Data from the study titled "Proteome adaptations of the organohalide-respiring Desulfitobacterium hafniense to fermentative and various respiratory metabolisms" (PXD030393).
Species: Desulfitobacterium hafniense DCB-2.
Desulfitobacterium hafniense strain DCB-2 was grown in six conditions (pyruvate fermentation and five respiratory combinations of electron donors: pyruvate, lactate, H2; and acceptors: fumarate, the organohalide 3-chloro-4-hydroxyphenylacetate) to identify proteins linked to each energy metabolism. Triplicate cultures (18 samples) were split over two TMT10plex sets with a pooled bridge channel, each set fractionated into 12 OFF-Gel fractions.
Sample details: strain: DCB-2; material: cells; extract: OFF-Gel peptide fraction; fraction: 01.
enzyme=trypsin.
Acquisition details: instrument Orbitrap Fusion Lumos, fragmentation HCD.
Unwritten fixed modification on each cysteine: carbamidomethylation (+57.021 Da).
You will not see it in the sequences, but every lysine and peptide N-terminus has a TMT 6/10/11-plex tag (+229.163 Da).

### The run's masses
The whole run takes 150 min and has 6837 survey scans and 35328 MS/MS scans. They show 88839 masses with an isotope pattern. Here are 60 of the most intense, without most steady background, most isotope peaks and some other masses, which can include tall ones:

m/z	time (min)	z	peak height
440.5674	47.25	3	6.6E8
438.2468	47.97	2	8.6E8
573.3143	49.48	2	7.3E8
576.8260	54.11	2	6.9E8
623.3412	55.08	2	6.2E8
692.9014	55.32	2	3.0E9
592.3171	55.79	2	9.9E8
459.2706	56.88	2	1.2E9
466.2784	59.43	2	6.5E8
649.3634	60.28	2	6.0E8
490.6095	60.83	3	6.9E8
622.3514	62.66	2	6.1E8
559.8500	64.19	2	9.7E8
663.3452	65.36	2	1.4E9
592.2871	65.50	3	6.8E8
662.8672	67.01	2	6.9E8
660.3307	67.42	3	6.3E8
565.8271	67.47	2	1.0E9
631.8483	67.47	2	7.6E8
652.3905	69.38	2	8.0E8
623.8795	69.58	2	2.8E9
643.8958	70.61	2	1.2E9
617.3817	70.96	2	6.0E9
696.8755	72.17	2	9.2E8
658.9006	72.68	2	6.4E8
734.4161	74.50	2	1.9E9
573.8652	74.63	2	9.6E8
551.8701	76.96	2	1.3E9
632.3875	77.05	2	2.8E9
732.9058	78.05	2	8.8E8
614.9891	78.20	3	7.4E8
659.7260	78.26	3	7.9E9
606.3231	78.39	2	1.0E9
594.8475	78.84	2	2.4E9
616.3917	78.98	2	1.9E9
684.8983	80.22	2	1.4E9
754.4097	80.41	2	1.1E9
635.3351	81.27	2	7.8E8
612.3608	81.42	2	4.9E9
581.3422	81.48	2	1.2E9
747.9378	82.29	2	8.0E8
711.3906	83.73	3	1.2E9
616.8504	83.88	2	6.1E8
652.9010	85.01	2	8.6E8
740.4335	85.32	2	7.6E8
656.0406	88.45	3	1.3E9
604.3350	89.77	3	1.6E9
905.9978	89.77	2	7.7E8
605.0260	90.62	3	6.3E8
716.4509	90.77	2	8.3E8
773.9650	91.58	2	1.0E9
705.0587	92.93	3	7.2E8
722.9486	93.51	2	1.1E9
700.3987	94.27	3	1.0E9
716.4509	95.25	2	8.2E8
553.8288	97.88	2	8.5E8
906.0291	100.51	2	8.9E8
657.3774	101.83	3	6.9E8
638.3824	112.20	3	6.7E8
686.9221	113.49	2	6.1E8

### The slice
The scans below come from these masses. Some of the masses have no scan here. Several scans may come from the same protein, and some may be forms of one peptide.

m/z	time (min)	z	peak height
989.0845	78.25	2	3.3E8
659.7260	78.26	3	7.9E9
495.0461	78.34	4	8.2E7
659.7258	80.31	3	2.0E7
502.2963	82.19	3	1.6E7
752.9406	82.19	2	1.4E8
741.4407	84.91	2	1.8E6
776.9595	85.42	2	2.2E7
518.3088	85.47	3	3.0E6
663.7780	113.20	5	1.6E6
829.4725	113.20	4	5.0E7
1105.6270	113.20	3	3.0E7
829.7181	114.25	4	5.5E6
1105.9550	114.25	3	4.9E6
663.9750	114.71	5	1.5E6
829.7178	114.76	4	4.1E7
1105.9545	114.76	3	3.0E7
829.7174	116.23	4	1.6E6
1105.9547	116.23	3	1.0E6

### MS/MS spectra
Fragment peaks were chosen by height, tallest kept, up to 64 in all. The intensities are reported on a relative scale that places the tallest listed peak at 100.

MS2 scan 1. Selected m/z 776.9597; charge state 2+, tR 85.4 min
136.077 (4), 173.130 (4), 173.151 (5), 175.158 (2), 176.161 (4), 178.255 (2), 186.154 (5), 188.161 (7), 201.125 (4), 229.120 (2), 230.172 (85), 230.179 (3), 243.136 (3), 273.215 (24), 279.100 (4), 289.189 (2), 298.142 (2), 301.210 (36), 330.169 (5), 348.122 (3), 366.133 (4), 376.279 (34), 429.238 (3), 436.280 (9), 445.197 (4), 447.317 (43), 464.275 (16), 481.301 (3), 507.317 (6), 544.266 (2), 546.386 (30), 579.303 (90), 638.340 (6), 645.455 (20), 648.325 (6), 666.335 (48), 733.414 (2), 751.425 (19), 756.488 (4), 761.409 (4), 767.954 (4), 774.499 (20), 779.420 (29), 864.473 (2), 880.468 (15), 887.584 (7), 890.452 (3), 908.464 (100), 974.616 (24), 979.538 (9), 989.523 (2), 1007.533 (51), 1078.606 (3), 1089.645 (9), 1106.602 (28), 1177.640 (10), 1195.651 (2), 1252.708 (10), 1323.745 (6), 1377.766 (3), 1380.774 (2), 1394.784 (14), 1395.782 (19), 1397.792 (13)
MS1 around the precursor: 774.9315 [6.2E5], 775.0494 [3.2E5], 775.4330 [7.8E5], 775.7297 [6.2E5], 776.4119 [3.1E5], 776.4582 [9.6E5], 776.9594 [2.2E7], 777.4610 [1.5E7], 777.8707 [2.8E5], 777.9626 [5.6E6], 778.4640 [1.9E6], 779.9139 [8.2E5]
Identified fragments:
y1 +K	376.279
y2 +A	447.317
y3 +V	546.386
y4 +V	645.455
y5 +E	774.499
y6 +I	887.584
y7 +S	974.616
y8 +D	1089.645
y9 +Y	1252.708
b1 +A	301.210
b2 +Y	464.275
b3 +D	579.303
b4 +S	666.335
b5 +I	779.420
b6 +E	908.464
b7 +V	1007.533
b8 +V	1106.602
b9 +A	1177.640
y5-H2O	756.488
b4-H2O	648.325
b5-H2O	761.409
b6-H2O	890.452
b7-H2O	989.523
a1	273.215
a2	436.280
a4	638.340
a5	751.425
a6	880.468
a7	979.538
a8	1078.606
precursor-H2O^2+	767.954
int SI-CO	173.130
int SI	201.125
int EV	229.120
int IE	243.136
int YD	279.100
int SIE	330.169
int YDS-H2O	348.122
int YDS	366.133
int SIEV	429.238
int DSIE	445.197
Y immonium	136.077
cleaved tag	230.172
Ranking:
  AYDSIEVVAK - near certain, 99%
Source protein: Putative cell wall binding repeat 2-containing protein (Dhaf_4483, B8FWI6)

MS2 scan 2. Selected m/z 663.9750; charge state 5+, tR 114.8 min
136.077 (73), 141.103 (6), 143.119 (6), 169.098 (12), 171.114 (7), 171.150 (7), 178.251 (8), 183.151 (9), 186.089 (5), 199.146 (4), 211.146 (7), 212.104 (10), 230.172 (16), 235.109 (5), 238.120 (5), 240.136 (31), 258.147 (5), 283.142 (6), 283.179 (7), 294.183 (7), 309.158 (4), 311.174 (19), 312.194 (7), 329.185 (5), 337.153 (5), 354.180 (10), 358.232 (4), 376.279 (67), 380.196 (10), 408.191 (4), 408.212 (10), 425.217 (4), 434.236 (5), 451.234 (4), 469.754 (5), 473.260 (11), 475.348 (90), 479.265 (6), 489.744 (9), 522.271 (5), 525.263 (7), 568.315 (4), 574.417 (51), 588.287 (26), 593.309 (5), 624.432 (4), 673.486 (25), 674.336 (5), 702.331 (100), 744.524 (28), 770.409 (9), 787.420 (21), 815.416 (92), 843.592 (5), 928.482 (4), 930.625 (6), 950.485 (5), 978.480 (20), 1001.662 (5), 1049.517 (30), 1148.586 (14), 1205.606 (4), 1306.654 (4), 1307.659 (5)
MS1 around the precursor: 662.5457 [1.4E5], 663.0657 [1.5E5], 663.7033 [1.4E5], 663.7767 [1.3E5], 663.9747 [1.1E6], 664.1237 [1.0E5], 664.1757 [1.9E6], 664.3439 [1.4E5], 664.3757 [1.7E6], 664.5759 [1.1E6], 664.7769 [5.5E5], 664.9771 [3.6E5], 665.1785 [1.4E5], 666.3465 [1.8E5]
Identified fragments:
y1 +K	376.279
y2 +V	475.348
y3 +V	574.417
y4 +V	673.486
y5 +A	744.524
y6 +V	843.592
y7 +S	930.625
y8 +A	1001.662
b2 +GA	358.232
b3 +D	473.260
b4 +N[Deamidated]	588.287
b5 +N	702.331
b6 +L	815.416
b7 +Y	978.480
b8 +A	1049.517
b9 +V	1148.586
b10 +G	1205.606
b11 +T	1306.654
a5	674.336
a6	787.420
a7	950.485
int PA-CO	141.103
int AV-CO	143.119
int PA	169.098
int AV	171.114
int VV-CO	171.150
int PL-CO	183.151
int AN	186.089
int VV	199.146
int PL	211.146
int NP	212.104
int YA	235.109
int PAA	240.136
int VGT	258.147
int ANP	283.142
int TPL-H2O	294.183
int PAAA	311.174
int TPL	312.194
int AVGT	329.185
int ANPA	354.180
Y immonium	136.077
cleaved tag	230.172
b11 13C	1307.659
Ranking:
  GADN[Deamidated]NLYAVGTPLTSSVANPAAASVAVVVK - very likely, 95%
Source protein: Putative cell wall binding repeat 2-containing protein (Dhaf_4483, B8FWI6)

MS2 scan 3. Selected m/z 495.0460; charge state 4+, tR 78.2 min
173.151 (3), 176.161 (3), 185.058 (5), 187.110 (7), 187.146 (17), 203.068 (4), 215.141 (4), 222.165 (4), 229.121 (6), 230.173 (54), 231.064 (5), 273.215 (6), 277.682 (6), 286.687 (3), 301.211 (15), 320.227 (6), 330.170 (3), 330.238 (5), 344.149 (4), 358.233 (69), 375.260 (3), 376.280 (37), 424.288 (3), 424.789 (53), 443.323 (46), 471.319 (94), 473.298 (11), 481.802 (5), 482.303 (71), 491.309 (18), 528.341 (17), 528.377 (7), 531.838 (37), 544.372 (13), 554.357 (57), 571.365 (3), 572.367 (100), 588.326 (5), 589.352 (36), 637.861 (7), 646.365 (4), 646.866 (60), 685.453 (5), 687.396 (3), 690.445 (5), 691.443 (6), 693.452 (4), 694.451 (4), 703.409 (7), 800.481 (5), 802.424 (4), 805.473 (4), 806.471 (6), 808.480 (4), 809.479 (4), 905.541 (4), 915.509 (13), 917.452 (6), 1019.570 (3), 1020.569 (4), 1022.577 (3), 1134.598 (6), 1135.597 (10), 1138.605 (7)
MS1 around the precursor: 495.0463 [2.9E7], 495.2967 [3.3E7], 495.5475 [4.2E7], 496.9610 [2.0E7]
Identified fragments:
y1 +K	376.280
y2 +D	491.309
y3^2+ +K	424.789
y4^2+ +D	482.303
y5^2+ +V	531.838
y6^2+ +D	589.352
y7^2+ +D	646.866
y8^2+ +I	703.409
b1 +A	301.211
b2 +G	358.233
b3 +I	471.319
b4 +T	572.367
b5 +I	685.453
b6 +D	800.481
b7 +D	915.509
y2-H2O	473.298
y7-H2O^2+	637.861
b4-H2O	554.357
a1	273.215
a2	330.238
a3	443.323
a4	544.372
int IT-CO	187.146
int DD-CO	203.068
int IT	215.141
int ID	229.121
int DD	231.064
int TID	330.170
int IDD	344.149
int DKD	588.326
int DVDK	687.396
cleaved tag	230.173
Ranking:
  AGITIDDVDKDK - near certain, 99%
Source protein: Putative cell wall binding repeat 2-containing protein (Dhaf_4483, B8FWI6)

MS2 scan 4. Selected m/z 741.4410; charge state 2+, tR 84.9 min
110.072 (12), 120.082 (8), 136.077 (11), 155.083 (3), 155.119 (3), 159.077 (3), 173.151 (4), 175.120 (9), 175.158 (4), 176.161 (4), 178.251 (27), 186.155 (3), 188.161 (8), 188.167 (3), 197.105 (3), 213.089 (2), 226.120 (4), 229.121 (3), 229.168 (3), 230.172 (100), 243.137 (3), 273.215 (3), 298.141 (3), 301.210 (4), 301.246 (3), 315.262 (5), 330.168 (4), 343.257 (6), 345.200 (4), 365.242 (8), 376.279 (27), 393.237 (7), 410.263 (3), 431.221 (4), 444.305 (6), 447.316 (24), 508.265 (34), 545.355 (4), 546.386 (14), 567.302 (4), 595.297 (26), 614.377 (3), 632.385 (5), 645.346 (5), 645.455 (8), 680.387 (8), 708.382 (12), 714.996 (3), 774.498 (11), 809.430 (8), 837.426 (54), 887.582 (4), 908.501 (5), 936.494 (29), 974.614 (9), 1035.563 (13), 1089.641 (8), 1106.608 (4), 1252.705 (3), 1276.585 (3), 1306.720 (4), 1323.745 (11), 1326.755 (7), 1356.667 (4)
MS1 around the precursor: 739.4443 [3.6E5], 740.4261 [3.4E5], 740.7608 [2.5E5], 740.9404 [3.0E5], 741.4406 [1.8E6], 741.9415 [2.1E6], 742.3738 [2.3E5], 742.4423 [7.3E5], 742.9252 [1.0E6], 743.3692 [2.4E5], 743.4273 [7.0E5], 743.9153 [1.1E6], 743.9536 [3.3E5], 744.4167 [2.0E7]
Relative to scan 1, the neutral mass is about 71.04 Da lighter. The peaks in common include that scan's y1, y2, y3, y4, y5, y6, y7 and y8. Moved by the same mass: scan 1's b2 to 393.237 (b1 here), b3 to 508.265 (b2 here), b4 to 595.297 (b3 here), b5 to 708.382 (b4 here), b6 to 837.426 (b5 here).
Identified fragments:
y1 +K	376.279
y2 +A	447.316
y3 +V	546.386
y4 +V	645.455
y5 +E	774.498
y6 +I	887.582
y7 +S	974.614
y8 +D	1089.641
b1 +Y	393.237
b2 +D	508.265
b3 +S	595.297
b4 +I	708.382
b5 +E	837.426
b6 +V	936.494
b7 +V	1035.563
b8 +A	1106.608
a1	365.242
a3	567.302
a4	680.387
a5	809.430
a6	908.501
int EV	229.121
int IE	243.137
int SIE	330.168
Y immonium	136.077
cleaved tag	230.172
Ranking:
  YDSIEVVAK - near certain, 99%
Source protein: Putative cell wall binding repeat 2-containing protein (Dhaf_4483, B8FWI6)

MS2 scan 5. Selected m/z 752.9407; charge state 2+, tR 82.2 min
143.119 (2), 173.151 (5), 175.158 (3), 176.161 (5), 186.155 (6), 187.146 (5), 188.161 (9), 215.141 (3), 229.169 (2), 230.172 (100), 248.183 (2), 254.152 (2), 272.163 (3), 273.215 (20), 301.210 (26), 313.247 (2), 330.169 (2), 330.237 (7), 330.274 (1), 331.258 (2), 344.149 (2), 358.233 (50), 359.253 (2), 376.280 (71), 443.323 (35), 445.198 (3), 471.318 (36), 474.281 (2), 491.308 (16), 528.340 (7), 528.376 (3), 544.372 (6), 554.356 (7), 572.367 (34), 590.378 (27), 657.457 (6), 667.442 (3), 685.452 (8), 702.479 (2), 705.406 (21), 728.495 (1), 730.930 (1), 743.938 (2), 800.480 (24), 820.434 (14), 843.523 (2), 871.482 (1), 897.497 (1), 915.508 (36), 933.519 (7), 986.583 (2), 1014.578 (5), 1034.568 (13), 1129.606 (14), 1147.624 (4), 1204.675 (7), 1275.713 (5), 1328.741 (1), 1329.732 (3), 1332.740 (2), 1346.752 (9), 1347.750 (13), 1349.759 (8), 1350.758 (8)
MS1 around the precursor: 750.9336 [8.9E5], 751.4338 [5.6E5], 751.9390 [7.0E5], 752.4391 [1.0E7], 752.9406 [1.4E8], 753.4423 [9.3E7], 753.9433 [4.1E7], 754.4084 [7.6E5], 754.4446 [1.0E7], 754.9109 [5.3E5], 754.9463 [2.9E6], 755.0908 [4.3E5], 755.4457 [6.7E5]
Relative to scan 3, this peptide measures about 472.29 Da lighter. The peaks in common include scan 3's b2, b3, b4, b5, b6, b7, y1 and y2.
Identified fragments:
y1 +K	376.280
y2 +D	491.308
y3 +V	590.378
y4 +D	705.406
y5 +D	820.434
y6 +I	933.519
y7 +T	1034.568
y9 +GI	1204.675
b1 +A	301.210
b2 +G	358.233
b3 +I	471.318
b4 +T	572.367
b5 +I	685.452
b6 +D	800.480
b7 +D	915.508
b8 +V	1014.578
b9 +D	1129.606
y1-NH3	359.253
y2-NH3	474.281
b4-H2O	554.356
b5-H2O	667.442
b7-H2O	897.497
a1	273.215
a2	330.237
a3	443.323
a4	544.372
a5	657.457
a8	986.583
precursor-H2O^2+	743.938
int IT-CO	187.146
int IT	215.141
int GIT-H2O	254.152
int GIT	272.163
int TID	330.169
int IDD	344.149
int TIDD	445.198
cleaved tag	230.172
Ranking:
  AGITIDDVDK - near certain, 99%
Source protein: Putative cell wall binding repeat 2-containing protein (Dhaf_4483, B8FWI6)

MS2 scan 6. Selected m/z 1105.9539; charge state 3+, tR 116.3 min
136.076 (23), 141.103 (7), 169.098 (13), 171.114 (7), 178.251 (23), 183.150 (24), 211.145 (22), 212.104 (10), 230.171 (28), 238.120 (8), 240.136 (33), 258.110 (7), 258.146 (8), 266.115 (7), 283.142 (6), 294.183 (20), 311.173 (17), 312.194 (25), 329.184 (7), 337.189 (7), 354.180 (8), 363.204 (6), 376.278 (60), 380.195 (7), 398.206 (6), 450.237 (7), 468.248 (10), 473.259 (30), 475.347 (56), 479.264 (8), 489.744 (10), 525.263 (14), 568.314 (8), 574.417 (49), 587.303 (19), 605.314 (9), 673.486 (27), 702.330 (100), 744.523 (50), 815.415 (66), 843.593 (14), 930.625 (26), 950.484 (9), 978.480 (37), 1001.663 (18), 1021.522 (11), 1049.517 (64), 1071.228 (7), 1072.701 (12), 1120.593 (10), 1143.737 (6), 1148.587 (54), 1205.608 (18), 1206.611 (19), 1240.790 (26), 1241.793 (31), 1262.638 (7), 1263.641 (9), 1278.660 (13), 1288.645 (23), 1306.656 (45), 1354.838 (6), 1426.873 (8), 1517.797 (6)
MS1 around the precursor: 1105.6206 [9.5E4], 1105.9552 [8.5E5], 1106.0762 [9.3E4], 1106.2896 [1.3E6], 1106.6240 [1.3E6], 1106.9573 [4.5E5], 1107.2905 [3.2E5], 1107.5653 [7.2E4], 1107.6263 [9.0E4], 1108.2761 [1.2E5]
The same neutral mass as scan 2, in a different charge state, but 2 min later. A modification may sit on another residue here, which would move the fragments between the two sites. Recurring here: that scan's y1, y2, y3, y4, y5, y6, y7 and y8.
Identified fragments:
y1 +K	376.278
y2 +V	475.347
y3 +V	574.417
y4 +V	673.486
y5 +A	744.523
y6 +V	843.593
y7 +S	930.625
y8 +A	1001.663
y9 +A	1072.701
y10 +A	1143.737
y11 +P	1240.790
y12 +N	1354.838
b3 +GAD	473.259
b4 +N	587.303
b5 +N[Deamidated]	702.330
b6 +L	815.415
b7 +Y	978.480
b8 +A	1049.517
b9 +V	1148.587
b10 +G	1205.608
b11 +T	1306.656
b11-H2O	1288.645
a7	950.484
a8	1021.522
a9	1120.593
a11	1278.660
int PA-CO	141.103
int PA	169.098
int AV	171.114
int PL-CO	183.150
int PL	211.145
int NP	212.104
int PAA	240.136
int VGT	258.146
int ANP	283.142
int TPL-H2O	294.183
int PAAA	311.173
int TPL	312.194
int AVGT	329.184
int ANPA	354.180
int PAAAS	398.206
Y immonium	136.076
cleaved tag	230.171
b10 13C	1206.611
y11 13C	1241.793
Ranking:
  GADNN[Deamidated]LYAVGTPLTSSVANPAAASVAVVVK - near certain, 98%
Source protein: Putative cell wall binding repeat 2-containing protein (Dhaf_4483, B8FWI6)

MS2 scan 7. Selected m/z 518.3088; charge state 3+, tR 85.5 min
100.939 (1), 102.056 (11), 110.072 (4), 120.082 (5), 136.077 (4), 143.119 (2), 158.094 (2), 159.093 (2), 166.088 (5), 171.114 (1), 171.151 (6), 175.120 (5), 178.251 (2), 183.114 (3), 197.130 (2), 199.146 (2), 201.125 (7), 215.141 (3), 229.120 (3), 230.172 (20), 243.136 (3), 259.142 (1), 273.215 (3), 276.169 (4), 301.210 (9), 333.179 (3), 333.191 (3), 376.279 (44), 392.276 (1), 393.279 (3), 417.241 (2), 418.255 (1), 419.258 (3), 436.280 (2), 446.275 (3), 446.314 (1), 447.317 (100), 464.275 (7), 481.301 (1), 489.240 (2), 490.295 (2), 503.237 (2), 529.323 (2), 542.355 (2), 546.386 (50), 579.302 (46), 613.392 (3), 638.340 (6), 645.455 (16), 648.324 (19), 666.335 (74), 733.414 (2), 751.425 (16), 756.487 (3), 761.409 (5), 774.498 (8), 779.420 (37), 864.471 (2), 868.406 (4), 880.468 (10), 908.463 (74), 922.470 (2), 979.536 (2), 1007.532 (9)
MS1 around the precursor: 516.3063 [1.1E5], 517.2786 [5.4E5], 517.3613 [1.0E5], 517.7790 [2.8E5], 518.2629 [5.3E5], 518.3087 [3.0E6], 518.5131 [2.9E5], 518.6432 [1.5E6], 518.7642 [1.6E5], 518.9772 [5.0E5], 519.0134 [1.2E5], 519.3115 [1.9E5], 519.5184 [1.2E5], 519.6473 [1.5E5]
The same neutral mass as scan 1, at another charge and at about the same time. Shared peaks include scan 1's b5, b6, b7, y1, y2, y3, y4 and y5.
Identified fragments:
y1 +K	376.279
y2 +A	447.317
y3 +V	546.386
y4 +V	645.455
y5 +E	774.498
b1 +A	301.210
b2 +Y	464.275
b3 +D	579.302
b4 +S	666.335
b5 +I	779.420
b6 +E	908.463
b7 +V	1007.532
y5-H2O	756.487
b4-H2O	648.324
b5-H2O	761.409
a1	273.215
a2	436.280
a4	638.340
a5	751.425
a6	880.468
a7	979.536
int VA-CO	143.119
int VA	171.114
int VV-CO	171.151
int SI-H2O	183.114
int VV	199.146
int SI	201.125
int IE-CO	215.141
int EV	229.120
int IE	243.136
E immonium	102.056
Y immonium	136.077
cleaved tag	230.172
Ranking:
  AYDSIEVVAK - near certain, 99%
Source protein: Putative cell wall binding repeat 2-containing protein (Dhaf_4483, B8FWI6)

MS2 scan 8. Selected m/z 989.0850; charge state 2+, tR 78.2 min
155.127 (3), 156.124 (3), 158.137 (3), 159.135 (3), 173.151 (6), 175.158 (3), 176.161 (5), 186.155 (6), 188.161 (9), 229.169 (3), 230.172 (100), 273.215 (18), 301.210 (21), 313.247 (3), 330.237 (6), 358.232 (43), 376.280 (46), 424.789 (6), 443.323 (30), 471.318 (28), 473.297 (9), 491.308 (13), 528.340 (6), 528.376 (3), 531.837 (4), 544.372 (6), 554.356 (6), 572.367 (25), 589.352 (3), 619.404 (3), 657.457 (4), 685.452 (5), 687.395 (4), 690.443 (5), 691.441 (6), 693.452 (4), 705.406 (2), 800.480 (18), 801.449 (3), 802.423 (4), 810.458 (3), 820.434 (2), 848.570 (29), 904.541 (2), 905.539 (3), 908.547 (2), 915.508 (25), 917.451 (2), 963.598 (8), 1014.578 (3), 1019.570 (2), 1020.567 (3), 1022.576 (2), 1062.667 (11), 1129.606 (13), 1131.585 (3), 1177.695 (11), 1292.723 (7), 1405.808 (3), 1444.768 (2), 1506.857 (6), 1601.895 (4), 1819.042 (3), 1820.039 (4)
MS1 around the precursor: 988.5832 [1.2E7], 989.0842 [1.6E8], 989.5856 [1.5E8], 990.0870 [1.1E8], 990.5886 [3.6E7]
The same neutral mass as scan 3, in a different charge state and at about the same time. Shared peaks include scan 3's b3, b4, b5, b6, b7, y1, y2 and y6^2+.
Identified fragments:
y1 +K	376.280
y2 +D	491.308
y3 +K	848.570
y4 +D	963.598
y5 +V	1062.667
y6 +D	1177.695
y6^2+	589.352
y7 +D	1292.723
y8 +I	1405.808
y9 +T	1506.857
b1 +A	301.210
b2 +G	358.232
b3 +I	471.318
b4 +T	572.367
b5 +I	685.452
b6 +D	800.480
b7 +D	915.508
b8 +V	1014.578
b9 +D	1129.606
b11 +KD	1601.895
b11^2+	801.449
y2-H2O	473.297
b4-H2O	554.356
a1	273.215
a2	330.237
a3	443.323
a4	544.372
a5	657.457
int DVDK	687.395
cleaved tag	230.172
Ranking:
  AGITIDDVDKDK - near certain, 99%
Source protein: Putative cell wall binding repeat 2-containing protein (Dhaf_4483, B8FWI6)

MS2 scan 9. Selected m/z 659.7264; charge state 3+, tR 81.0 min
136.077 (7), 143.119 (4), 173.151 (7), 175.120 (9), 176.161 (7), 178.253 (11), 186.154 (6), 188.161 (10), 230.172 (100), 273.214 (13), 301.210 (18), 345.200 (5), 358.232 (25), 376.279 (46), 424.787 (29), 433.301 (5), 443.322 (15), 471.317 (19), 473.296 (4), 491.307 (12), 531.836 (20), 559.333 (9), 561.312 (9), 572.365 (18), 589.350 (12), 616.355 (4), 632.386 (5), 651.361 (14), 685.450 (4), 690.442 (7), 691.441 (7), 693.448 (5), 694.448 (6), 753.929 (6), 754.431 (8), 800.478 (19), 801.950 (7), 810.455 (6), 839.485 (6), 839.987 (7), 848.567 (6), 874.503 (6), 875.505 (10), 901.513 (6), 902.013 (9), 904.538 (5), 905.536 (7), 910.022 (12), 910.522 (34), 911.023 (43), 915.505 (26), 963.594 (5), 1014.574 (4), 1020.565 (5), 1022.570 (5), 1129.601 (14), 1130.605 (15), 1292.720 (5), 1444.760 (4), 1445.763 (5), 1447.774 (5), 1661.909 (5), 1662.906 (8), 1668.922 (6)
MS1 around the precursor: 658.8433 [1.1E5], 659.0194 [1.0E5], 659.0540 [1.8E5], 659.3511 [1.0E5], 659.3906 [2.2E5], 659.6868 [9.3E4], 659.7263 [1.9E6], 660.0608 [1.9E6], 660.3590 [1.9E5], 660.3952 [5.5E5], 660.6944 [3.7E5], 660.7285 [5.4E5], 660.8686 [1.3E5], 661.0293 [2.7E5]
Same neutral mass as scan 8, in a different charge state, but 3 min later. Shared peaks include that scan's b8, b9, y1, y2, y3, y4, y6^2+ and y7.
Identified fragments:
y1 +K	376.279
y2 +D	491.307
y3 +K	848.567
y3^2+	424.787
y4 +D	963.594
y5^2+ +V	531.836
y6^2+ +D	589.350
y7 +D	1292.720
y9^2+ +TI	753.929
b1 +A	301.210
b2 +G	358.232
b3 +I	471.317
b4 +T	572.365
b5 +I	685.450
b6 +D	800.478
b7 +D	915.505
b8 +V	1014.574
b9 +D	1129.601
y2-H2O	473.296
a1	273.214
a3	443.322
cleaved tag	230.172
y9^2+ 13C	754.431
b9 13C	1130.605
Ranking:
  AGITIDDVDKDK - near certain, 99%
Source protein: Putative cell wall binding repeat 2-containing protein (Dhaf_4483, B8FWI6)

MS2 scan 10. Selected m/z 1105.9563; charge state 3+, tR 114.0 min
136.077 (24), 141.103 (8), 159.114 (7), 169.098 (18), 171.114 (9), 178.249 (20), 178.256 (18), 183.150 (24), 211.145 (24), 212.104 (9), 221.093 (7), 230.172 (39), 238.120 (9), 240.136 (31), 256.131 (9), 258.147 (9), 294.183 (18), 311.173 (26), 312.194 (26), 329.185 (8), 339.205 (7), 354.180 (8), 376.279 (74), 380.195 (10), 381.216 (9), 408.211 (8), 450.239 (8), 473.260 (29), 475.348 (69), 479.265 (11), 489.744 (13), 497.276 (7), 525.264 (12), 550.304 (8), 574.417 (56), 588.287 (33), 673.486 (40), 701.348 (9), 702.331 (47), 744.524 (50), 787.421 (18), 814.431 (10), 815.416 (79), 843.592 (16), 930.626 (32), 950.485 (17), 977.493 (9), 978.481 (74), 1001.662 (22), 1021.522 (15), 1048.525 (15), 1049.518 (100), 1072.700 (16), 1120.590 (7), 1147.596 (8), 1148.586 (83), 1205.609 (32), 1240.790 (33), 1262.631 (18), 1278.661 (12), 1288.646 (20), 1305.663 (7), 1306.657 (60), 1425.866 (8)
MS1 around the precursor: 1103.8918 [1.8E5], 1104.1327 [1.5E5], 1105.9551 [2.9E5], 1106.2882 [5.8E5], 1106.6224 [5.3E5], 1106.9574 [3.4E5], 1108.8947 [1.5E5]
Same precursor as scan 6, but 2 min earlier. A modification may sit on another residue here, which would move the fragments between the two sites. Shared peaks include scan 6's y3, y4, y5, y6, y7, y8, y9 and y11.
Identified fragments:
y1 +K	376.279
y2 +V	475.348
y3 +V	574.417
y4 +V	673.486
y5 +A	744.524
y6 +V	843.592
y7 +S	930.626
y8 +A	1001.662
y9 +A	1072.700
y11 +PA	1240.790
y13 +AN	1425.866
b3 +GAD	473.260
b4 +N[Deamidated]	588.287
b5 +N	702.331
b6 +L	815.416
b7 +Y	978.481
b8 +A	1049.518
b9 +V	1148.586
b10 +G	1205.609
b11 +T	1306.657
b11-H2O	1288.646
a6	787.421
a7	950.485
a8	1021.522
a9	1120.590
a11	1278.661
int PA-CO	141.103
int PA	169.098
int AV	171.114
int PL-CO	183.150
int PL	211.145
int NP	212.104
int GTP-H2O	238.120
int PAA	240.136
int GTP	256.131
int VGT	258.147
int TPL-H2O	294.183
int PAAA	311.173
int TPL	312.194
int AVGT	329.185
int ANPA	354.180
int PAAASV	497.276
Y immonium	136.077
cleaved tag	230.172
Ranking:
  GADN[Deamidated]NLYAVGTPLTSSVANPAAASVAVVVK - very likely, 95%
Source protein: Putative cell wall binding repeat 2-containing protein (Dhaf_4483, B8FWI6)

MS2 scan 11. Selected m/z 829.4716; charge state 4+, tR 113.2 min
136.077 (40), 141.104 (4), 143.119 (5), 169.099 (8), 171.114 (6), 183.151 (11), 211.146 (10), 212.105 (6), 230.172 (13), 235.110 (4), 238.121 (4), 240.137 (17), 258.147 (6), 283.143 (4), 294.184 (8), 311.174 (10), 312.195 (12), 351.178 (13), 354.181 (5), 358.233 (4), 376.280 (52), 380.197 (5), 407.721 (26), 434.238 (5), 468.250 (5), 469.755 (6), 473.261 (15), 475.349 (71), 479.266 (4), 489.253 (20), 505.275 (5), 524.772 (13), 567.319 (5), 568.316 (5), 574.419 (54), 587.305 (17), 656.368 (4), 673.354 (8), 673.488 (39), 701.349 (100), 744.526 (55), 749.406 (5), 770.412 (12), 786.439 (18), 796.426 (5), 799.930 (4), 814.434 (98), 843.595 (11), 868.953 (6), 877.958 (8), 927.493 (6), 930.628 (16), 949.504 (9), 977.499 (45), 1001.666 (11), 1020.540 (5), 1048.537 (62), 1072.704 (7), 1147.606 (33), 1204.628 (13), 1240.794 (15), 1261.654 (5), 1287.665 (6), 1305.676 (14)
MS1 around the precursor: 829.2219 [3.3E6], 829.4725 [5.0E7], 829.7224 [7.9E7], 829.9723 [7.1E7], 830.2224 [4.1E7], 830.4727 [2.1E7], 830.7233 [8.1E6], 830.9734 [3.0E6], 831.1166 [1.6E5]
Against scan 2, this peptide measures about 0.98 Da lighter. Shared peaks include scan 2's y1, y2, y3, y4, y5, y6, y7 and y8. Shifted by that mass: scan 2's b4 to 587.305, b5 to 701.349, b6 to 814.434, b7 to 977.499, b8 to 1048.537.
Identified fragments:
y1 +K	376.280
y2 +V	475.349
y3 +V	574.419
y4 +V	673.488
y5 +A	744.526
y6 +V	843.595
y7 +S	930.628
y8 +A	1001.666
y9 +A	1072.704
y11 +PA	1240.794
b2 +GA	358.233
b3 +D	473.261
b4 +N	587.305
b5 +N	701.349
b6 +L	814.434
b7 +Y	977.499
b8 +A	1048.537
b9 +V	1147.606
b10 +G	1204.628
b11 +T	1305.676
b6-H2O	796.426
b11-H2O	1287.665
a5	673.354
a6	786.439
a7	949.504
a8	1020.540
int PA-CO	141.104
int AV-CO	143.119
int PA	169.099
int AV	171.114
int PL-CO	183.151
int PL	211.146
int NP	212.105
int YA	235.110
int PAA	240.137
int VGT	258.147
int ANP	283.143
int TPL-H2O	294.184
int PAAA	311.174
int TPL	312.195
int ANPA	354.181
Y immonium	136.077
cleaved tag	230.172
Ranking:
  GADNNLYAVGTPLTSSVANPAAASVAVVVK - near certain, 99%
Source protein: Putative cell wall binding repeat 2-containing protein (Dhaf_4483, B8FWI6)

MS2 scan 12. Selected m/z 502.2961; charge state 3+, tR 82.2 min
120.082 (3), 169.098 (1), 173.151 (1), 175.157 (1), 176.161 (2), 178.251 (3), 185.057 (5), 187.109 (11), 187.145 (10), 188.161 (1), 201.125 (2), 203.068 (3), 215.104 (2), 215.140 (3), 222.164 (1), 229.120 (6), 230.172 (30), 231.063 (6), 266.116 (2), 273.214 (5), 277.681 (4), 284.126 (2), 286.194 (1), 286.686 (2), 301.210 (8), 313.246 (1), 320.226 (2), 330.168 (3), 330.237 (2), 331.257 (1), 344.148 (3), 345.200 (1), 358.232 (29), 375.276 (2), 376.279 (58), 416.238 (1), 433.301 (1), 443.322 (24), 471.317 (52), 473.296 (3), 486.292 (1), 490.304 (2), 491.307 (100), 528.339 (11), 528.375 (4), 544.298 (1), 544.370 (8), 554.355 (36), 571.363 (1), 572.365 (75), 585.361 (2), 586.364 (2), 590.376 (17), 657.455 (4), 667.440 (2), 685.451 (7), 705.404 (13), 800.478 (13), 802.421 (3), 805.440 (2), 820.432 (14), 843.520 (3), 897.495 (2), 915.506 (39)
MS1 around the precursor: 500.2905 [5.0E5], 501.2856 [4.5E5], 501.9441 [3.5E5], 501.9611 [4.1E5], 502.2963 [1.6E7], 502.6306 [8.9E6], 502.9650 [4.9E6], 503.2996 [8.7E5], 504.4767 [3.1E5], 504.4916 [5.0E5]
Same neutral mass as scan 5, in a different charge state and at about the same time. Recurring here: that scan's b5, b6, b7, y1, y2, y3, y4 and y5.
Identified fragments:
y1 +K	376.279
y2 +D	491.307
y3 +V	590.376
y4 +D	705.404
y5 +D	820.432
b1 +A	301.210
b2 +G	358.232
b3 +I	471.317
b4 +T	572.365
b5 +I	685.451
b6 +D	800.478
b7 +D	915.506
y2-H2O	473.296
y3-H2O^2+	286.686
y5-H2O	802.421
b4-H2O	554.355
b5-H2O	667.440
b7-H2O	897.495
a1	273.214
a2	330.237
a3	443.322
a4	544.370
a5	657.455
int DV-CO	187.109
int IT-CO	187.145
int ID-CO	201.125
int DD-CO	203.068
int DV	215.104
int IT	215.140
int ID	229.120
int DD	231.063
int TID	330.168
int IDD	344.148
cleaved tag	230.172
Ranking:
  AGITIDDVDK - near certain, 99%
Source protein: Putative cell wall binding repeat 2-containing protein (Dhaf_4483, B8FWI6)

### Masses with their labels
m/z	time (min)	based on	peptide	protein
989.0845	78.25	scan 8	AGITIDDVDKDK	Putative cell wall binding repeat 2-containing protein (B8FWI6)
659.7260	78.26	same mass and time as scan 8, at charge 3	AGITIDDVDKDK	Putative cell wall binding repeat 2-containing protein (B8FWI6)
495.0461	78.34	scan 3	AGITIDDVDKDK	Putative cell wall binding repeat 2-containing protein (B8FWI6)
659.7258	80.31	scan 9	AGITIDDVDKDK	Putative cell wall binding repeat 2-containing protein (B8FWI6)
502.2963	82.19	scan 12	AGITIDDVDK	Putative cell wall binding repeat 2-containing protein (B8FWI6)
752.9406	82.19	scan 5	AGITIDDVDK	Putative cell wall binding repeat 2-containing protein (B8FWI6)
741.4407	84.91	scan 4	YDSIEVVAK	Putative cell wall binding repeat 2-containing protein (B8FWI6)
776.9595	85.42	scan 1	AYDSIEVVAK	Putative cell wall binding repeat 2-containing protein (B8FWI6)
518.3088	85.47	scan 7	AYDSIEVVAK	Putative cell wall binding repeat 2-containing protein (B8FWI6)
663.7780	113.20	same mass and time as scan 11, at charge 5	GADNNLYAVGTPLTSSVANPAAASVAVVVK	Putative cell wall binding repeat 2-containing protein (B8FWI6)
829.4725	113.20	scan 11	GADNNLYAVGTPLTSSVANPAAASVAVVVK	Putative cell wall binding repeat 2-containing protein (B8FWI6)
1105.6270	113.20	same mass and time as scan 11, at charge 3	GADNNLYAVGTPLTSSVANPAAASVAVVVK	Putative cell wall binding repeat 2-containing protein (B8FWI6)
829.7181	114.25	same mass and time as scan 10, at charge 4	GADN[Deamidated]NLYAVGTPLTSSVANPAAASVAVVVK	Putative cell wall binding repeat 2-containing protein (B8FWI6)
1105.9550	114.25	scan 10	GADN[Deamidated]NLYAVGTPLTSSVANPAAASVAVVVK	Putative cell wall binding repeat 2-containing protein (B8FWI6)
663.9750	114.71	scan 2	GADN[Deamidated]NLYAVGTPLTSSVANPAAASVAVVVK	Putative cell wall binding repeat 2-containing protein (B8FWI6)
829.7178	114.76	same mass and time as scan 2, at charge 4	GADN[Deamidated]NLYAVGTPLTSSVANPAAASVAVVVK	Putative cell wall binding repeat 2-containing protein (B8FWI6)
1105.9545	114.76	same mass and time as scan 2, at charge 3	GADN[Deamidated]NLYAVGTPLTSSVANPAAASVAVVVK	Putative cell wall binding repeat 2-containing protein (B8FWI6)
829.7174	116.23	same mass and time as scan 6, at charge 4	GADNN[Deamidated]LYAVGTPLTSSVANPAAASVAVVVK	Putative cell wall binding repeat 2-containing protein (B8FWI6)
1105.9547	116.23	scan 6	GADNN[Deamidated]LYAVGTPLTSSVANPAAASVAVVVK	Putative cell wall binding repeat 2-containing protein (B8FWI6)

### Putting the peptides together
- Scans 1, 2, 3, 4, 5, 6, 7, 8, 9, 10, 11 and 12: 5 peptides of Putative cell wall binding repeat 2-containing protein (Dhaf_4483, B8FWI6). These scans cover residues 961-970, 990-1019 and 1023-1034 of its 1135 residues.